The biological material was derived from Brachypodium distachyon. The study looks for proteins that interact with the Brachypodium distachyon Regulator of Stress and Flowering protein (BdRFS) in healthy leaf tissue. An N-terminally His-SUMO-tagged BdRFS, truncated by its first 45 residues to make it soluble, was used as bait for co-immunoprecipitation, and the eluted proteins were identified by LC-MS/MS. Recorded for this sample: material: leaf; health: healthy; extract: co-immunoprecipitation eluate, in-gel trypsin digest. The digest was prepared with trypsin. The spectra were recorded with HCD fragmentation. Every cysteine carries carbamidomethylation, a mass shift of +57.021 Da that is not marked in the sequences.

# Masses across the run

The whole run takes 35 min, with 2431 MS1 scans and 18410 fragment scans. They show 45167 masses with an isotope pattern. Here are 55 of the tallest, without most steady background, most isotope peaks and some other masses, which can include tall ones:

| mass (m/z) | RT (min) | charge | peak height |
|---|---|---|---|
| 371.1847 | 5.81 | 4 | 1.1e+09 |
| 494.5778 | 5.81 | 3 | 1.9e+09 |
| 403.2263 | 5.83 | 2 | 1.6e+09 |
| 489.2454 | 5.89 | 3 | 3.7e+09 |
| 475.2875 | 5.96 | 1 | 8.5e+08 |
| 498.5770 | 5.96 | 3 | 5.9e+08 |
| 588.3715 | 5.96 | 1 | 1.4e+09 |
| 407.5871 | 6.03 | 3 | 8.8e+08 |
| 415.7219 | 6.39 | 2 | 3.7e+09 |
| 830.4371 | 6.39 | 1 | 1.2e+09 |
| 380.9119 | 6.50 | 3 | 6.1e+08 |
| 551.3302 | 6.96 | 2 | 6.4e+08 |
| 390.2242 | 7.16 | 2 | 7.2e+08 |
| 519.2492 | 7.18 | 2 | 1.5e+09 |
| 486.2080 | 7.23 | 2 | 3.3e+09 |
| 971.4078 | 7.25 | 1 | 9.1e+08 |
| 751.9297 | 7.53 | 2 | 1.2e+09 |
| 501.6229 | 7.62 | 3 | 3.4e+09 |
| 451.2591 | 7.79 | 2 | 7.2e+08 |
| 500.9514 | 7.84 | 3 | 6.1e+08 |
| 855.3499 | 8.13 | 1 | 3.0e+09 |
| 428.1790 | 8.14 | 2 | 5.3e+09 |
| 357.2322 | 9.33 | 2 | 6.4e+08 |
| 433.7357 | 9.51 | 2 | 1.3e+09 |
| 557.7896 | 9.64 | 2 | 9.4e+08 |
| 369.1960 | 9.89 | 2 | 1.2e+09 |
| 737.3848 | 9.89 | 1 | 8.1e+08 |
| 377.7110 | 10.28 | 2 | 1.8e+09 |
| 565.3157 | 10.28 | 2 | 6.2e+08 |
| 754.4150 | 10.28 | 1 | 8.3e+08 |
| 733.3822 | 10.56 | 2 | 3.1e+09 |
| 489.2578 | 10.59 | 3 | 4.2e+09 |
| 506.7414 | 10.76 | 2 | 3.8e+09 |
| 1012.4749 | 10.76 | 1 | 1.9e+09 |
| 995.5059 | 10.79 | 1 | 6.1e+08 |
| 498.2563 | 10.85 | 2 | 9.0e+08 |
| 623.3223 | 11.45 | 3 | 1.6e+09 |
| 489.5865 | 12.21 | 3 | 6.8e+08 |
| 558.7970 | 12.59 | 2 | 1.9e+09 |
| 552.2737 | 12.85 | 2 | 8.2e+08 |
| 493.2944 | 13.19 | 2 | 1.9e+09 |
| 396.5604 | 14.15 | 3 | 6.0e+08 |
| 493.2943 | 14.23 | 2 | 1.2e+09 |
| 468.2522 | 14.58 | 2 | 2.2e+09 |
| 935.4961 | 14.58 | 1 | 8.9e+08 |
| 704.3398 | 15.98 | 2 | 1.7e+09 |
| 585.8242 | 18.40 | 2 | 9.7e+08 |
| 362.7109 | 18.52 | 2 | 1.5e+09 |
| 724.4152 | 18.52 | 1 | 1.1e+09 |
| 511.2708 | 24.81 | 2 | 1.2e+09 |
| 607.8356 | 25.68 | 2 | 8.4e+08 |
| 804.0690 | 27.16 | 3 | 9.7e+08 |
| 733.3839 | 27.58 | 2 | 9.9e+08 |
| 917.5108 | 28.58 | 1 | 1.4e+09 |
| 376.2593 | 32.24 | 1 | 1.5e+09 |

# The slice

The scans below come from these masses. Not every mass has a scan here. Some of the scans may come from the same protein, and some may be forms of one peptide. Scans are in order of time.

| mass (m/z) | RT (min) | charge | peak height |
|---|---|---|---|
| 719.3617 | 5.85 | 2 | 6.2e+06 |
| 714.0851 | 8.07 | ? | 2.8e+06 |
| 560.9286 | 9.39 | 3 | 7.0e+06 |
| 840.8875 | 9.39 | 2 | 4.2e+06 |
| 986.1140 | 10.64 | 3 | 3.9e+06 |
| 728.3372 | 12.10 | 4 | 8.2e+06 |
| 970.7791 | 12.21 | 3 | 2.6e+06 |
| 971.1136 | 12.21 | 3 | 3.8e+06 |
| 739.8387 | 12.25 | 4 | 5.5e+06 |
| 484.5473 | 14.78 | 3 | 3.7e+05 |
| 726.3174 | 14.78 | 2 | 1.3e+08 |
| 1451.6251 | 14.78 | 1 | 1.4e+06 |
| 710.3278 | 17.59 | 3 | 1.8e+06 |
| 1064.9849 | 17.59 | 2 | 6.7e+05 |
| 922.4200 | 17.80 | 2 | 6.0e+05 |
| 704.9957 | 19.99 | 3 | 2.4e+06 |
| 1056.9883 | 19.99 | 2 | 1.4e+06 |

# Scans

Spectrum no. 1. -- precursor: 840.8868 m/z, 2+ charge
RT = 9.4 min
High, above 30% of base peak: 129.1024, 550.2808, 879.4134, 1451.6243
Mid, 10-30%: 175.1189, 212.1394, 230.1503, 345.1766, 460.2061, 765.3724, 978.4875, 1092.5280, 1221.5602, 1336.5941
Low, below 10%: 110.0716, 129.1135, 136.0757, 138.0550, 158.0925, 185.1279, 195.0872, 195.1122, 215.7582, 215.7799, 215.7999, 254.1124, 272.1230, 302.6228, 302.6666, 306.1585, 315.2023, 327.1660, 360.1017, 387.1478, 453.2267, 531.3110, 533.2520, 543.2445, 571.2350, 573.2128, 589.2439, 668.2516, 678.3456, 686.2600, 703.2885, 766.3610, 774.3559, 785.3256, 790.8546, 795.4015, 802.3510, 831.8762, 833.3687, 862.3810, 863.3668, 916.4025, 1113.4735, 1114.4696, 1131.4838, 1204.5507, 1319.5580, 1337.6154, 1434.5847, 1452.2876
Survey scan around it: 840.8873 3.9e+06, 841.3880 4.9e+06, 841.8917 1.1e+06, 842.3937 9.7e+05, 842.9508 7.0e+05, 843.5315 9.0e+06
Interpreted peaks:
175.1189 → y1
306.1585 → y2
453.2267 → y3
550.2808 → y4
678.3456 → y5
765.3724 → y6
879.4134 → y7
978.4875 → y8
1092.5280 → y9
1221.5602 → y10
1336.5941 → y11
1451.6243 → y12
230.1503 → b2
345.1766 → b3
460.2061 → b4
589.2439 → b5
703.2885 → b6
802.3510 → b7
916.4025 → b8
1131.4838 → b10
158.0925 → y1-NH3
533.2520 → y4-NH3
862.3810 → y7-NH3
1204.5507 → y10-NH3
1319.5580 → y11-NH3
1434.5847 → y12-NH3
212.1394 → b2-H2O
327.1660 → b3-H2O
571.2350 → b5-H2O
686.2600 → b6-NH3
785.3256 → b7-NH3
1113.4735 → b10-H2O
1114.4696 → b10-NH3
831.8762 → p-H2O++
360.1017 → DDE internal
129.1135 → immonium R
Likeliest peptide: TKDDENVNSQPFMR
Certainty: confident, 99%
Source protein: Ribulose bisphosphate carboxylase large chain (rbcL, B3TN59)

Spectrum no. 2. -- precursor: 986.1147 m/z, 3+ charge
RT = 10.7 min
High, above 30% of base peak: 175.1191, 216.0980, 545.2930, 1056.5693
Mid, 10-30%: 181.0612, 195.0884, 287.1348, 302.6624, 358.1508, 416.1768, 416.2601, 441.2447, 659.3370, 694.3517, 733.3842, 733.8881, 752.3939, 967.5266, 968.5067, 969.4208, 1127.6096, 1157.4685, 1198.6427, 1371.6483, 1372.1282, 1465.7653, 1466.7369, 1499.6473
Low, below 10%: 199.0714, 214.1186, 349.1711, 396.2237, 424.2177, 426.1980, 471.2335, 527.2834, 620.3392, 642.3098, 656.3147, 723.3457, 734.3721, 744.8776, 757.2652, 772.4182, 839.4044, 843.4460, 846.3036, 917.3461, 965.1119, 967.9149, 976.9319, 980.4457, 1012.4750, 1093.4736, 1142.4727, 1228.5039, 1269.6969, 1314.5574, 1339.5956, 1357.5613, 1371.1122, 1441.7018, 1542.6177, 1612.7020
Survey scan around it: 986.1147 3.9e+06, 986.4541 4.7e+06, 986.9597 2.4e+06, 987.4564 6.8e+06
Interpreted peaks:
175.1191 → y1
1157.4685 → y9
1228.5039 → y10
1357.5613 → y11
1542.6177 → y13
1371.1122 → y24++
216.0980 → b2
287.1348 → b3
416.1768 → b4
1093.4736 → y9-CH4SO
969.4208 → y16-H2O++
199.0714 → b2-NH3
642.3098 → b12-H2O++
980.4457 → p-NH3+++
358.1508 → GHY internal
471.2335 → GHYL internal
Likeliest peptide: SQAETGEIKGHYLNAT(fo)AGTCEEM(ox)MKR
Certainty: doubtful, 20%
Lower-ranked matches: SQAETGEIKGHYLNAT(fo)AGTCEEMM(ox)KR (doubtful, 15%)
These differ only in where the modification sits.
Source protein: Ribulose bisphosphate carboxylase large chain (rbcL, B3TN59), if the peptide is right

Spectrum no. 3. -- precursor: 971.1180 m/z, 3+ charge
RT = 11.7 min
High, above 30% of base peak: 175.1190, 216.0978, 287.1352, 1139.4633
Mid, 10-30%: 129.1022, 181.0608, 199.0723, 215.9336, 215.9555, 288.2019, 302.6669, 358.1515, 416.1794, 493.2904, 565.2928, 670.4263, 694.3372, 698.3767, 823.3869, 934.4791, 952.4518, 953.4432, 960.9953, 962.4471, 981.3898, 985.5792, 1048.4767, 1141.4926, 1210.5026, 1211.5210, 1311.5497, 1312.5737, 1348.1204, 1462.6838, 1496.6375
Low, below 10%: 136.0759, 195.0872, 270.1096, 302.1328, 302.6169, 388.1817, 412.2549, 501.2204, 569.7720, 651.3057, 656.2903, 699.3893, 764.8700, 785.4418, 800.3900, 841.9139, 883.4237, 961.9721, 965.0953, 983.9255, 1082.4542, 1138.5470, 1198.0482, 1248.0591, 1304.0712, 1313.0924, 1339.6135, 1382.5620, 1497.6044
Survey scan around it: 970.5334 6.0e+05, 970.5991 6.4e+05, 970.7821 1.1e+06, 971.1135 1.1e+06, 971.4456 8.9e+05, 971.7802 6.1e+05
Interpreted peaks: no ion series assigned
Likeliest peptide: none found

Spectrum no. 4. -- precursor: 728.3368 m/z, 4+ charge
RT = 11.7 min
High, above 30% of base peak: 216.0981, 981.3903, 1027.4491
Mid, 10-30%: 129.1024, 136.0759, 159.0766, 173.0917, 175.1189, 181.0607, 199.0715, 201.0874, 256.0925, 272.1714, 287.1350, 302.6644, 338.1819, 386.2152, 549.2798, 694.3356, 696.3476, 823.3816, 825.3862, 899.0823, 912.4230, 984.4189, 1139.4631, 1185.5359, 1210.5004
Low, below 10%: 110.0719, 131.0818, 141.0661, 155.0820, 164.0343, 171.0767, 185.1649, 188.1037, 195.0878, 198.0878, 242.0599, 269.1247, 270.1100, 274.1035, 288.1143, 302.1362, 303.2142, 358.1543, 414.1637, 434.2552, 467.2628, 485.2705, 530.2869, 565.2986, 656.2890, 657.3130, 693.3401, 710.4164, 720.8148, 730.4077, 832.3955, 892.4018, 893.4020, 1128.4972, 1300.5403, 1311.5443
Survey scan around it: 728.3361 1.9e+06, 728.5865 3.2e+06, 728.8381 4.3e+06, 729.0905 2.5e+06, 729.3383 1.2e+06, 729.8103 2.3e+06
Interpreted peaks:
175.1189 → y1
303.2142 → y2
434.2552 → y3
981.3903 → y7
1139.4631 → y9
1210.5004 → y10
1311.5443 → y11
832.3955 → y22+++
899.0823 → y24+++
216.0981 → b2
287.1350 → b3
198.0878 → b2-H2O
199.0715 → b2-NH3
269.1247 → b3-H2O
270.1100 → b3-NH3
188.1037 → a2
302.1362 → AET internal
358.1543 → GHY internal
110.0719 → immonium H
136.0759 → immonium Y
Likeliest peptide: SQAETGEIKGHYLNATAGTCE(-h2o)EM(ox)MKR
Certainty: doubtful, 15%
Lower-ranked matches: SQAETGEIKGHYLNATAGTCEE(-h2o)M(ox)MKR (doubtful, 15%)
These differ only in where the modification sits.
Source protein: Ribulose bisphosphate carboxylase large chain (rbcL, B3TN59), if the peptide is right

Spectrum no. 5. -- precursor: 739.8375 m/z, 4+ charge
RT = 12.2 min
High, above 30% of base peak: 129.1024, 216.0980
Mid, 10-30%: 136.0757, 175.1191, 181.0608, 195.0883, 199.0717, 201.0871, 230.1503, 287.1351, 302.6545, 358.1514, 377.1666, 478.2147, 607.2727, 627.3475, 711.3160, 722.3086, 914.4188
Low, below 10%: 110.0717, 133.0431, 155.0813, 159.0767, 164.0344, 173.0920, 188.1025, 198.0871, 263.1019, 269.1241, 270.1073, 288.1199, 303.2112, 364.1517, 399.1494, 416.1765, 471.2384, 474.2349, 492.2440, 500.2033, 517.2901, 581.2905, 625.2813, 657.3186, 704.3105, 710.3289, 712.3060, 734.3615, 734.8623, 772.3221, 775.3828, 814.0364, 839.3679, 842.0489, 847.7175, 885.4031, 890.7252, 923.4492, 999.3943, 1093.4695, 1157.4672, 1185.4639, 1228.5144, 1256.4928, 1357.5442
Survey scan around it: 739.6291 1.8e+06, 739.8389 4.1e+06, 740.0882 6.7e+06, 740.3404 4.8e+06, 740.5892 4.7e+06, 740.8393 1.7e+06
Interpreted peaks:
175.1191 → y1
303.2112 → y2
581.2905 → y4
710.3289 → y5
839.3679 → y6
999.3943 → y7
500.2033 → y7++
1185.4639 → y9
1256.4928 → y10
1357.5442 → y11
814.0364 → y21+++
847.7175 → y22+++
890.7252 → y23+++
914.4188 → y24+++
216.0980 → b2
287.1351 → b3
416.1765 → b4
517.2901 → y4-CH4SO
198.0871 → b2-H2O
199.0717 → b2-NH3
269.1241 → b3-H2O
270.1073 → b3-NH3
399.1494 → b4-NH3
492.2440 → b10-H2O++
188.1025 → a2
155.0813 → AT-H2O internal
159.0767 → TG internal
173.0920 → AT internal
195.0883 → GH internal
201.0871 → AE internal
288.1199 → ETG internal
358.1514 → GHY internal
110.0717 → immonium H
133.0431 → immonium C(cam)
136.0757 → immonium Y
Likeliest peptide: SQAETGEIKGHYLNATAGT(fo)CEEM(ox)MKR
Certainty: tentative, 45%
Lower-ranked matches: SQAETGEIKGHYLNAT(fo)AGTCEEMM(ox)KR (doubtful, 20%); SQAETGEIKGHYLNAT(fo)AGTCEEM(ox)MKR (doubtful, 20%)
These differ only in where the modification sits.
Source protein: Ribulose bisphosphate carboxylase large chain (rbcL, B3TN59), if the peptide is right

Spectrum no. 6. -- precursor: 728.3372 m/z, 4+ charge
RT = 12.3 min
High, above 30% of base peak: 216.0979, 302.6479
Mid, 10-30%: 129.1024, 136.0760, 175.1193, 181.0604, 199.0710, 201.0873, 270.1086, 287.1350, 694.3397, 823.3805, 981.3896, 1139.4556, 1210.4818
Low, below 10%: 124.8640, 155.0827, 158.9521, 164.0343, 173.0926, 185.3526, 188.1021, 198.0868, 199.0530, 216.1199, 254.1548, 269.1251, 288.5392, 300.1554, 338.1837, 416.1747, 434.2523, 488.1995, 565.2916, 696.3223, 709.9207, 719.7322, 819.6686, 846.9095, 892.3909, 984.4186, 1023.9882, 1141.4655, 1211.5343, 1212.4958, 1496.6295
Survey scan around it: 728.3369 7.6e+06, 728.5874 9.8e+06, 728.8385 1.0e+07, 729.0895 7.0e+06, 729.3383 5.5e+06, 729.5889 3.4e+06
Interpreted peaks:
175.1193 → y1
434.2523 → y3
981.3896 → y7
1139.4556 → y9
1210.4818 → y10
1496.6295 → y13
216.0979 → b2
287.1350 → b3
416.1747 → b4
198.0868 → b2-H2O
199.0710 → b2-NH3
269.1251 → b3-H2O
270.1086 → b3-NH3
188.1021 → a2
173.0926 → AT internal
201.0873 → AE internal
300.1554 → GEI internal
136.0760 → immonium Y
Likeliest peptide: SQAETGEIKGHYLNATAGTCE(-h2o)EM(ox)MKR
Certainty: doubtful, 20%
Lower-ranked matches: SQAETGEIKGHYLNATAGTCEE(-h2o)M(ox)MKR (doubtful, 20%)
These differ only in where the modification sits.
Source protein: Ribulose bisphosphate carboxylase large chain (rbcL, B3TN59), if the peptide is right

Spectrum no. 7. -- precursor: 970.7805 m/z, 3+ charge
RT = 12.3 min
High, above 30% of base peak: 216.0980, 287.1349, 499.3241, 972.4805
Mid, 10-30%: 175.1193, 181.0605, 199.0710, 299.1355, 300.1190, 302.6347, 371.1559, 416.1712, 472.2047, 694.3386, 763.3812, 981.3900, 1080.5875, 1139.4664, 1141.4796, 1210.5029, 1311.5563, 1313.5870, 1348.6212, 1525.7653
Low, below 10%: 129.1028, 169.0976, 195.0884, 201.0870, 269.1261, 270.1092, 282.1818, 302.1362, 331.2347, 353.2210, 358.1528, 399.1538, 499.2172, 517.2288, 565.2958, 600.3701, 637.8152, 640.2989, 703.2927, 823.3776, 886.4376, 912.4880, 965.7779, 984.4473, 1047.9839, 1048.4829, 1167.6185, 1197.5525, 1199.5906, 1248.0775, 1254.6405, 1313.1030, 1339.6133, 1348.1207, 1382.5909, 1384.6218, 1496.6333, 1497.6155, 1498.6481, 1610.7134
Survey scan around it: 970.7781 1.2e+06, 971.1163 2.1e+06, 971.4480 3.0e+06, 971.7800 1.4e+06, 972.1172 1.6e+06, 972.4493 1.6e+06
Interpreted peaks:
175.1193 → y1
981.3900 → y7
1139.4664 → y9
1210.5029 → y10
1311.5563 → y11
1382.5909 → y12
1496.6333 → y13
1047.9839 → y18++
1197.5525 → y21++
1248.0775 → y22++
1348.1207 → y24++
216.0980 → b2
287.1349 → b3
517.2288 → b5
703.2927 → b7
886.4376 → b17++
1339.6133 → y24-NH3++
199.0710 → b2-NH3
269.1261 → b3-H2O
270.1092 → b3-NH3
399.1538 → b4-NH3
499.2172 → b5-H2O
195.0884 → GH internal
201.0870 → AE internal
302.1362 → AET internal
358.1528 → GHY internal
1048.4829 → y18++ iso1
1348.6212 → y24++ iso1
Likeliest peptide: SQAETGEIKGHYLNATAGTCE(-h2o)EM(ox)MKR
Certainty: doubtful, 30%
Lower-ranked matches: SQAETGEIKGHYLNATAGTCEE(-h2o)M(ox)MKR (doubtful, 30%); SQAETGEIKGHYLNATAGTCE(-h2o)EMM(ox)KR (doubtful, 20%)
These differ only in where the modification sits.
Source protein: Ribulose bisphosphate carboxylase large chain (rbcL, B3TN59)

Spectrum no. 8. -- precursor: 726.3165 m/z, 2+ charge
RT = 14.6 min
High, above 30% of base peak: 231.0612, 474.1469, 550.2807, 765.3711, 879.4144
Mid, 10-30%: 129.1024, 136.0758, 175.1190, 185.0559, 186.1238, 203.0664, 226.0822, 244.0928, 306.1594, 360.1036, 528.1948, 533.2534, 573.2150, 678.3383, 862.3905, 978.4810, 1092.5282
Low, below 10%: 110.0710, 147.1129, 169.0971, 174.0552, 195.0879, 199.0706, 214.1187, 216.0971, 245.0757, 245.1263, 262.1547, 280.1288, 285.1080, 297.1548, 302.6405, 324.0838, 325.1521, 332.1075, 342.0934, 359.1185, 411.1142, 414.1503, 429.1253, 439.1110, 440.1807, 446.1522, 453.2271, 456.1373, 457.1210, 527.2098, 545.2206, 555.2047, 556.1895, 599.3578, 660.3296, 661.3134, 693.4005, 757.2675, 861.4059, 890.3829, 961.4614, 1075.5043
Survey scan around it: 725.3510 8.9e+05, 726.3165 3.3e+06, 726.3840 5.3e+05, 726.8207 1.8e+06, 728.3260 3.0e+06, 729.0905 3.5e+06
Relative to scan 1, the neutral mass is about 229.14 Da lighter. The peaks in common include that scan's y2, y3, y4, y5, y6, y7, y8 and y9. Moved by the same mass: scan 1's b4 to 231.0612 (b2 here), b5 to 360.1036 (b3 here), b6 to 474.1469 (b4 here), b7 to 573.2150 (b5 here).
Interpreted peaks:
175.1190 → y1
306.1594 → y2
453.2271 → y3
550.2807 → y4
678.3383 → y5
765.3711 → y6
879.4144 → y7
978.4810 → y8
1092.5282 → y9
231.0612 → b2
360.1036 → b3
474.1469 → b4
573.2150 → b5
533.2534 → y4-NH3
661.3134 → y5-NH3
861.4059 → y7-H2O
862.3905 → y7-NH3
961.4614 → y8-NH3
1075.5043 → y9-NH3
342.0934 → b3-H2O
456.1373 → b4-H2O
457.1210 → b4-NH3
555.2047 → b5-H2O
556.1895 → b5-NH3
757.2675 → b7-NH3
203.0664 → a2
332.1075 → a3
446.1522 → a4
545.2206 → a5
186.1238 → NV-CO internal
214.1187 → NV internal
216.0971 → SQ internal
226.0822 → EN-H2O internal
244.0928 → EN internal
245.0757 → DE internal
245.1263 → PF internal
359.1185 → DEN internal
Likeliest peptide: DDENVNSQPFMR
Certainty: confident, 99%
Source protein: Ribulose bisphosphate carboxylase large chain (rbcL, B3TN59)

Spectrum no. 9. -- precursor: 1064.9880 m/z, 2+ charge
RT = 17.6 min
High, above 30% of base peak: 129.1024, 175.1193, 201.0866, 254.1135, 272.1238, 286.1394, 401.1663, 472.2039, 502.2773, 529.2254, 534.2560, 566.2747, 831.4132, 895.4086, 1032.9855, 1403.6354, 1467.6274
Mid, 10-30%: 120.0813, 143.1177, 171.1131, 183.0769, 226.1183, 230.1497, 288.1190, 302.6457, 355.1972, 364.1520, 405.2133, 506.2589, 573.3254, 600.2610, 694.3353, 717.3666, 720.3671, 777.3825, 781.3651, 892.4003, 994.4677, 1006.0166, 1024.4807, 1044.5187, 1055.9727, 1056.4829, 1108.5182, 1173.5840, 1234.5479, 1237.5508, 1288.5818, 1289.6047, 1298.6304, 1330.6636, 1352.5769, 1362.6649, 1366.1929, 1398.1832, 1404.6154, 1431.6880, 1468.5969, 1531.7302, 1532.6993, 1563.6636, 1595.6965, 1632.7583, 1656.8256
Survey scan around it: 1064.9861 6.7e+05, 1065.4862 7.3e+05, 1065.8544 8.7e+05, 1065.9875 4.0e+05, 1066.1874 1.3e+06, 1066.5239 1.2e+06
Interpreted peaks:
175.1193 → y1
566.2747 → y4
694.3353 → y5
781.3651 → y6
895.4086 → y7
994.4677 → y8
1108.5182 → y9
1237.5508 → y10
1352.5769 → y11
1467.6274 → y12
1595.6965 → y13
171.1131 → b2
286.1394 → b3
534.2560 → b5
777.3825 → b7
892.4003 → b8
1234.5479 → b11
1563.6636 → b14
502.2773 → y4-CH4SO
717.3666 → y6-CH4SO
831.4132 → y7-CH4SO
1044.5187 → y9-CH4SO
1288.5818 → y11-CH4SO
1632.7583 → y14-CH4SO
143.1177 → a2
506.2589 → a5
1032.9855 → p-CH4SO++
1055.9727 → p-H2O++
1056.4829 → p-NH3++
364.1520 → DFT internal
120.0813 → immonium F
Likeliest peptide: GLDFTKDDENVNSQPFM(ox)R
Certainty: confident, 99%
Source protein: Ribulose bisphosphate carboxylase large chain (rbcL, B3TN59)

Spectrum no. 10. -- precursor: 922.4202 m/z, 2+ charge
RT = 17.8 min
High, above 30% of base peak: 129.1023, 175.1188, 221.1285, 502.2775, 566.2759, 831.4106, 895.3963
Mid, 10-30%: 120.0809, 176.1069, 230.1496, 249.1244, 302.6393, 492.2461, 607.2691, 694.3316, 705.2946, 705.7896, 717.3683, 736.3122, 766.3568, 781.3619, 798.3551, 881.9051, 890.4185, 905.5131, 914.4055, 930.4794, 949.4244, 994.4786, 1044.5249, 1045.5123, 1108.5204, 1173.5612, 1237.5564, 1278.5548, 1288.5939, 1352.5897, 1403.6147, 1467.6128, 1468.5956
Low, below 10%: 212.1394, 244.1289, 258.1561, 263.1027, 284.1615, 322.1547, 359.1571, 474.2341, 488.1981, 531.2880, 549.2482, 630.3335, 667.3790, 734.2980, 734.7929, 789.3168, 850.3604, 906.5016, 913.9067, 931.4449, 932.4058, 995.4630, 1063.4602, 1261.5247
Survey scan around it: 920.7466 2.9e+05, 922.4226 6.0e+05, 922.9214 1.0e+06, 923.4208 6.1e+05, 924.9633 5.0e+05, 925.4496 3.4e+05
Relative to scan 9, the neutral mass is about 285.14 Da lighter. Recurring here: scan 9's y5, y6, y7, y8, y9, y10, y11 and y12. Moved by the same mass: scan 9's b5 to 249.1244 (b2 here), b7 to 492.2461 (b4 here), b8 to 607.2691 (b5 here), b11 to 949.4244 (b8 here), b14 to 1278.5548 (b11 here).
Interpreted peaks:
175.1188 → y1
322.1547 → y2
566.2759 → y4
694.3316 → y5
781.3619 → y6
895.3963 → y7
994.4786 → y8
1108.5204 → y9
1237.5564 → y10
1352.5897 → y11
1467.6128 → y12
734.2980 → y12++
798.3551 → y13++
249.1244 → b2
492.2461 → b4
607.2691 → b5
736.3122 → b6
850.3604 → b7
949.4244 → b8
1063.4602 → b9
1278.5548 → b11
258.1561 → y2-CH4SO
502.2775 → y4-CH4SO
549.2482 → y4-NH3
630.3335 → y5-CH4SO
717.3683 → y6-CH4SO
831.4106 → y7-CH4SO
930.4794 → y8-CH4SO
1044.5249 → y9-CH4SO
1173.5612 → y10-CH4SO
1288.5939 → y11-CH4SO
1403.6147 → y12-CH4SO
766.3568 → y13-CH4SO++
474.2341 → b4-H2O
932.4058 → b8-NH3
1261.5247 → b11-NH3
221.1285 → a2
890.4185 → p-CH4SO++
913.9067 → p-NH3++
212.1394 → TK-H2O internal
230.1496 → TK internal
244.1289 → KD internal
359.1571 → KDD internal
488.1981 → KDDE internal
120.0809 → immonium F
734.7929 → y12++ iso1
914.4055 → p-NH3++ iso1
Likeliest peptide: FTKDDENVNSQPFM(ox)R
Certainty: confident, 99%
Source protein: Ribulose bisphosphate carboxylase large chain (rbcL, B3TN59)

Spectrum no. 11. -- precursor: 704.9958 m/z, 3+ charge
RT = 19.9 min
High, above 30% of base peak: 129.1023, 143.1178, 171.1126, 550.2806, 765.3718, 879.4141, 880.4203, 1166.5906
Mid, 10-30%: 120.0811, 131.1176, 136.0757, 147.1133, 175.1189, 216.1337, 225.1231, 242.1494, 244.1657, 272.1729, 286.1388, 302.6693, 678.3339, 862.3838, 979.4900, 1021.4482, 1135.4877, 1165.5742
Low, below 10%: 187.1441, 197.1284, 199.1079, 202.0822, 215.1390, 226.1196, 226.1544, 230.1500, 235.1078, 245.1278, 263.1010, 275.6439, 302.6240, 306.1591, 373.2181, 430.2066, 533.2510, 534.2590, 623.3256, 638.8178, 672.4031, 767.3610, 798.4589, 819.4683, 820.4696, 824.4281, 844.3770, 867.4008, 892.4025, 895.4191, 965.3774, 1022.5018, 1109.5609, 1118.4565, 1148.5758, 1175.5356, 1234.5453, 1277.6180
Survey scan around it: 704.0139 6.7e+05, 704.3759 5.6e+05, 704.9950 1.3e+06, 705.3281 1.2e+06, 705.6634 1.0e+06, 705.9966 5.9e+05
Against scan 9, the neutral mass is about 16.00 Da lighter. Shared peaks include that scan's b2, b3, b5, b8 and y1. Shifted by that mass: scan 9's y4 to 550.2806, y5 to 678.3339, y6 to 765.3718, y7 to 879.4141.
Interpreted peaks:
175.1189 → y1
306.1591 → y2
550.2806 → y4
275.6439 → y4++
678.3339 → y5
765.3718 → y6
879.4141 → y7
171.1126 → b2
286.1388 → b3
534.2590 → b5
892.4025 → b8
1021.4482 → b9
1135.4877 → b10
533.2510 → y4-NH3
862.3838 → y7-NH3
1118.4565 → b10-NH3
143.1178 → a2
202.0822 → NS internal
226.1196 → QP internal
230.1500 → TK internal
235.1078 → DF-CO internal
245.1278 → PF internal
263.1010 → DF internal
120.0811 → immonium F
880.4203 → y7 iso1
Likeliest peptide: GLDFTKDDENVNSQPFMR
Certainty: confident, 99%
Source protein: Ribulose bisphosphate carboxylase large chain (rbcL, B3TN59)

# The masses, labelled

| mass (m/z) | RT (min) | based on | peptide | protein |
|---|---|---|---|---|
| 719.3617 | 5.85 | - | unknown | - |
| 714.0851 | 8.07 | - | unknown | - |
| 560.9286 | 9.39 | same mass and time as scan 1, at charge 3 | TKDDENVNSQPFMR | rbcL |
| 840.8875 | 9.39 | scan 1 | TKDDENVNSQPFMR | rbcL |
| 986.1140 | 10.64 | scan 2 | SQAETGEIKGHYLNAT(fo)AGTCEEM(ox)MKR (only a guess) | rbcL, if the peptide is right |
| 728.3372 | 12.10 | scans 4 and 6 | SQAETGEIKGHYLNATAGTCE(-h2o)EM(ox)MKR (only a guess) | rbcL, if the peptide is right |
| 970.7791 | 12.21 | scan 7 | SQAETGEIKGHYLNATAGTCE(-h2o)EM(ox)MKR (site uncertain) | rbcL |
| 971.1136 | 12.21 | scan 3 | unknown | - |
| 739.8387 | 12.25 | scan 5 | SQAETGEIKGHYLNATAGT(fo)CEEM(ox)MKR (only a guess) | rbcL, if the peptide is right |
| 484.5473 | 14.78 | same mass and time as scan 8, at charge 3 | DDENVNSQPFMR | rbcL |
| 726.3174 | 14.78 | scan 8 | DDENVNSQPFMR | rbcL |
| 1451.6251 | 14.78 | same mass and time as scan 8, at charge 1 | DDENVNSQPFMR | rbcL |
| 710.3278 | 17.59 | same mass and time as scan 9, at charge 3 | GLDFTKDDENVNSQPFM(ox)R | rbcL |
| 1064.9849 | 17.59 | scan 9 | GLDFTKDDENVNSQPFM(ox)R | rbcL |
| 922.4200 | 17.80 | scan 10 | FTKDDENVNSQPFM(ox)R | rbcL |
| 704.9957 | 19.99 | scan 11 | GLDFTKDDENVNSQPFMR | rbcL |
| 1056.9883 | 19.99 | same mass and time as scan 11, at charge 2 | GLDFTKDDENVNSQPFMR | rbcL |

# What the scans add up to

- Scans 1, 7, 8, 9, 10 and 11: 5 peptides of Ribulose bisphosphate carboxylase large chain (rbcL, B3TN59). These scans cover residues 196-213 and 228-253 of its 476 residues. Scans 2, 4, 5 and 6 may belong here too.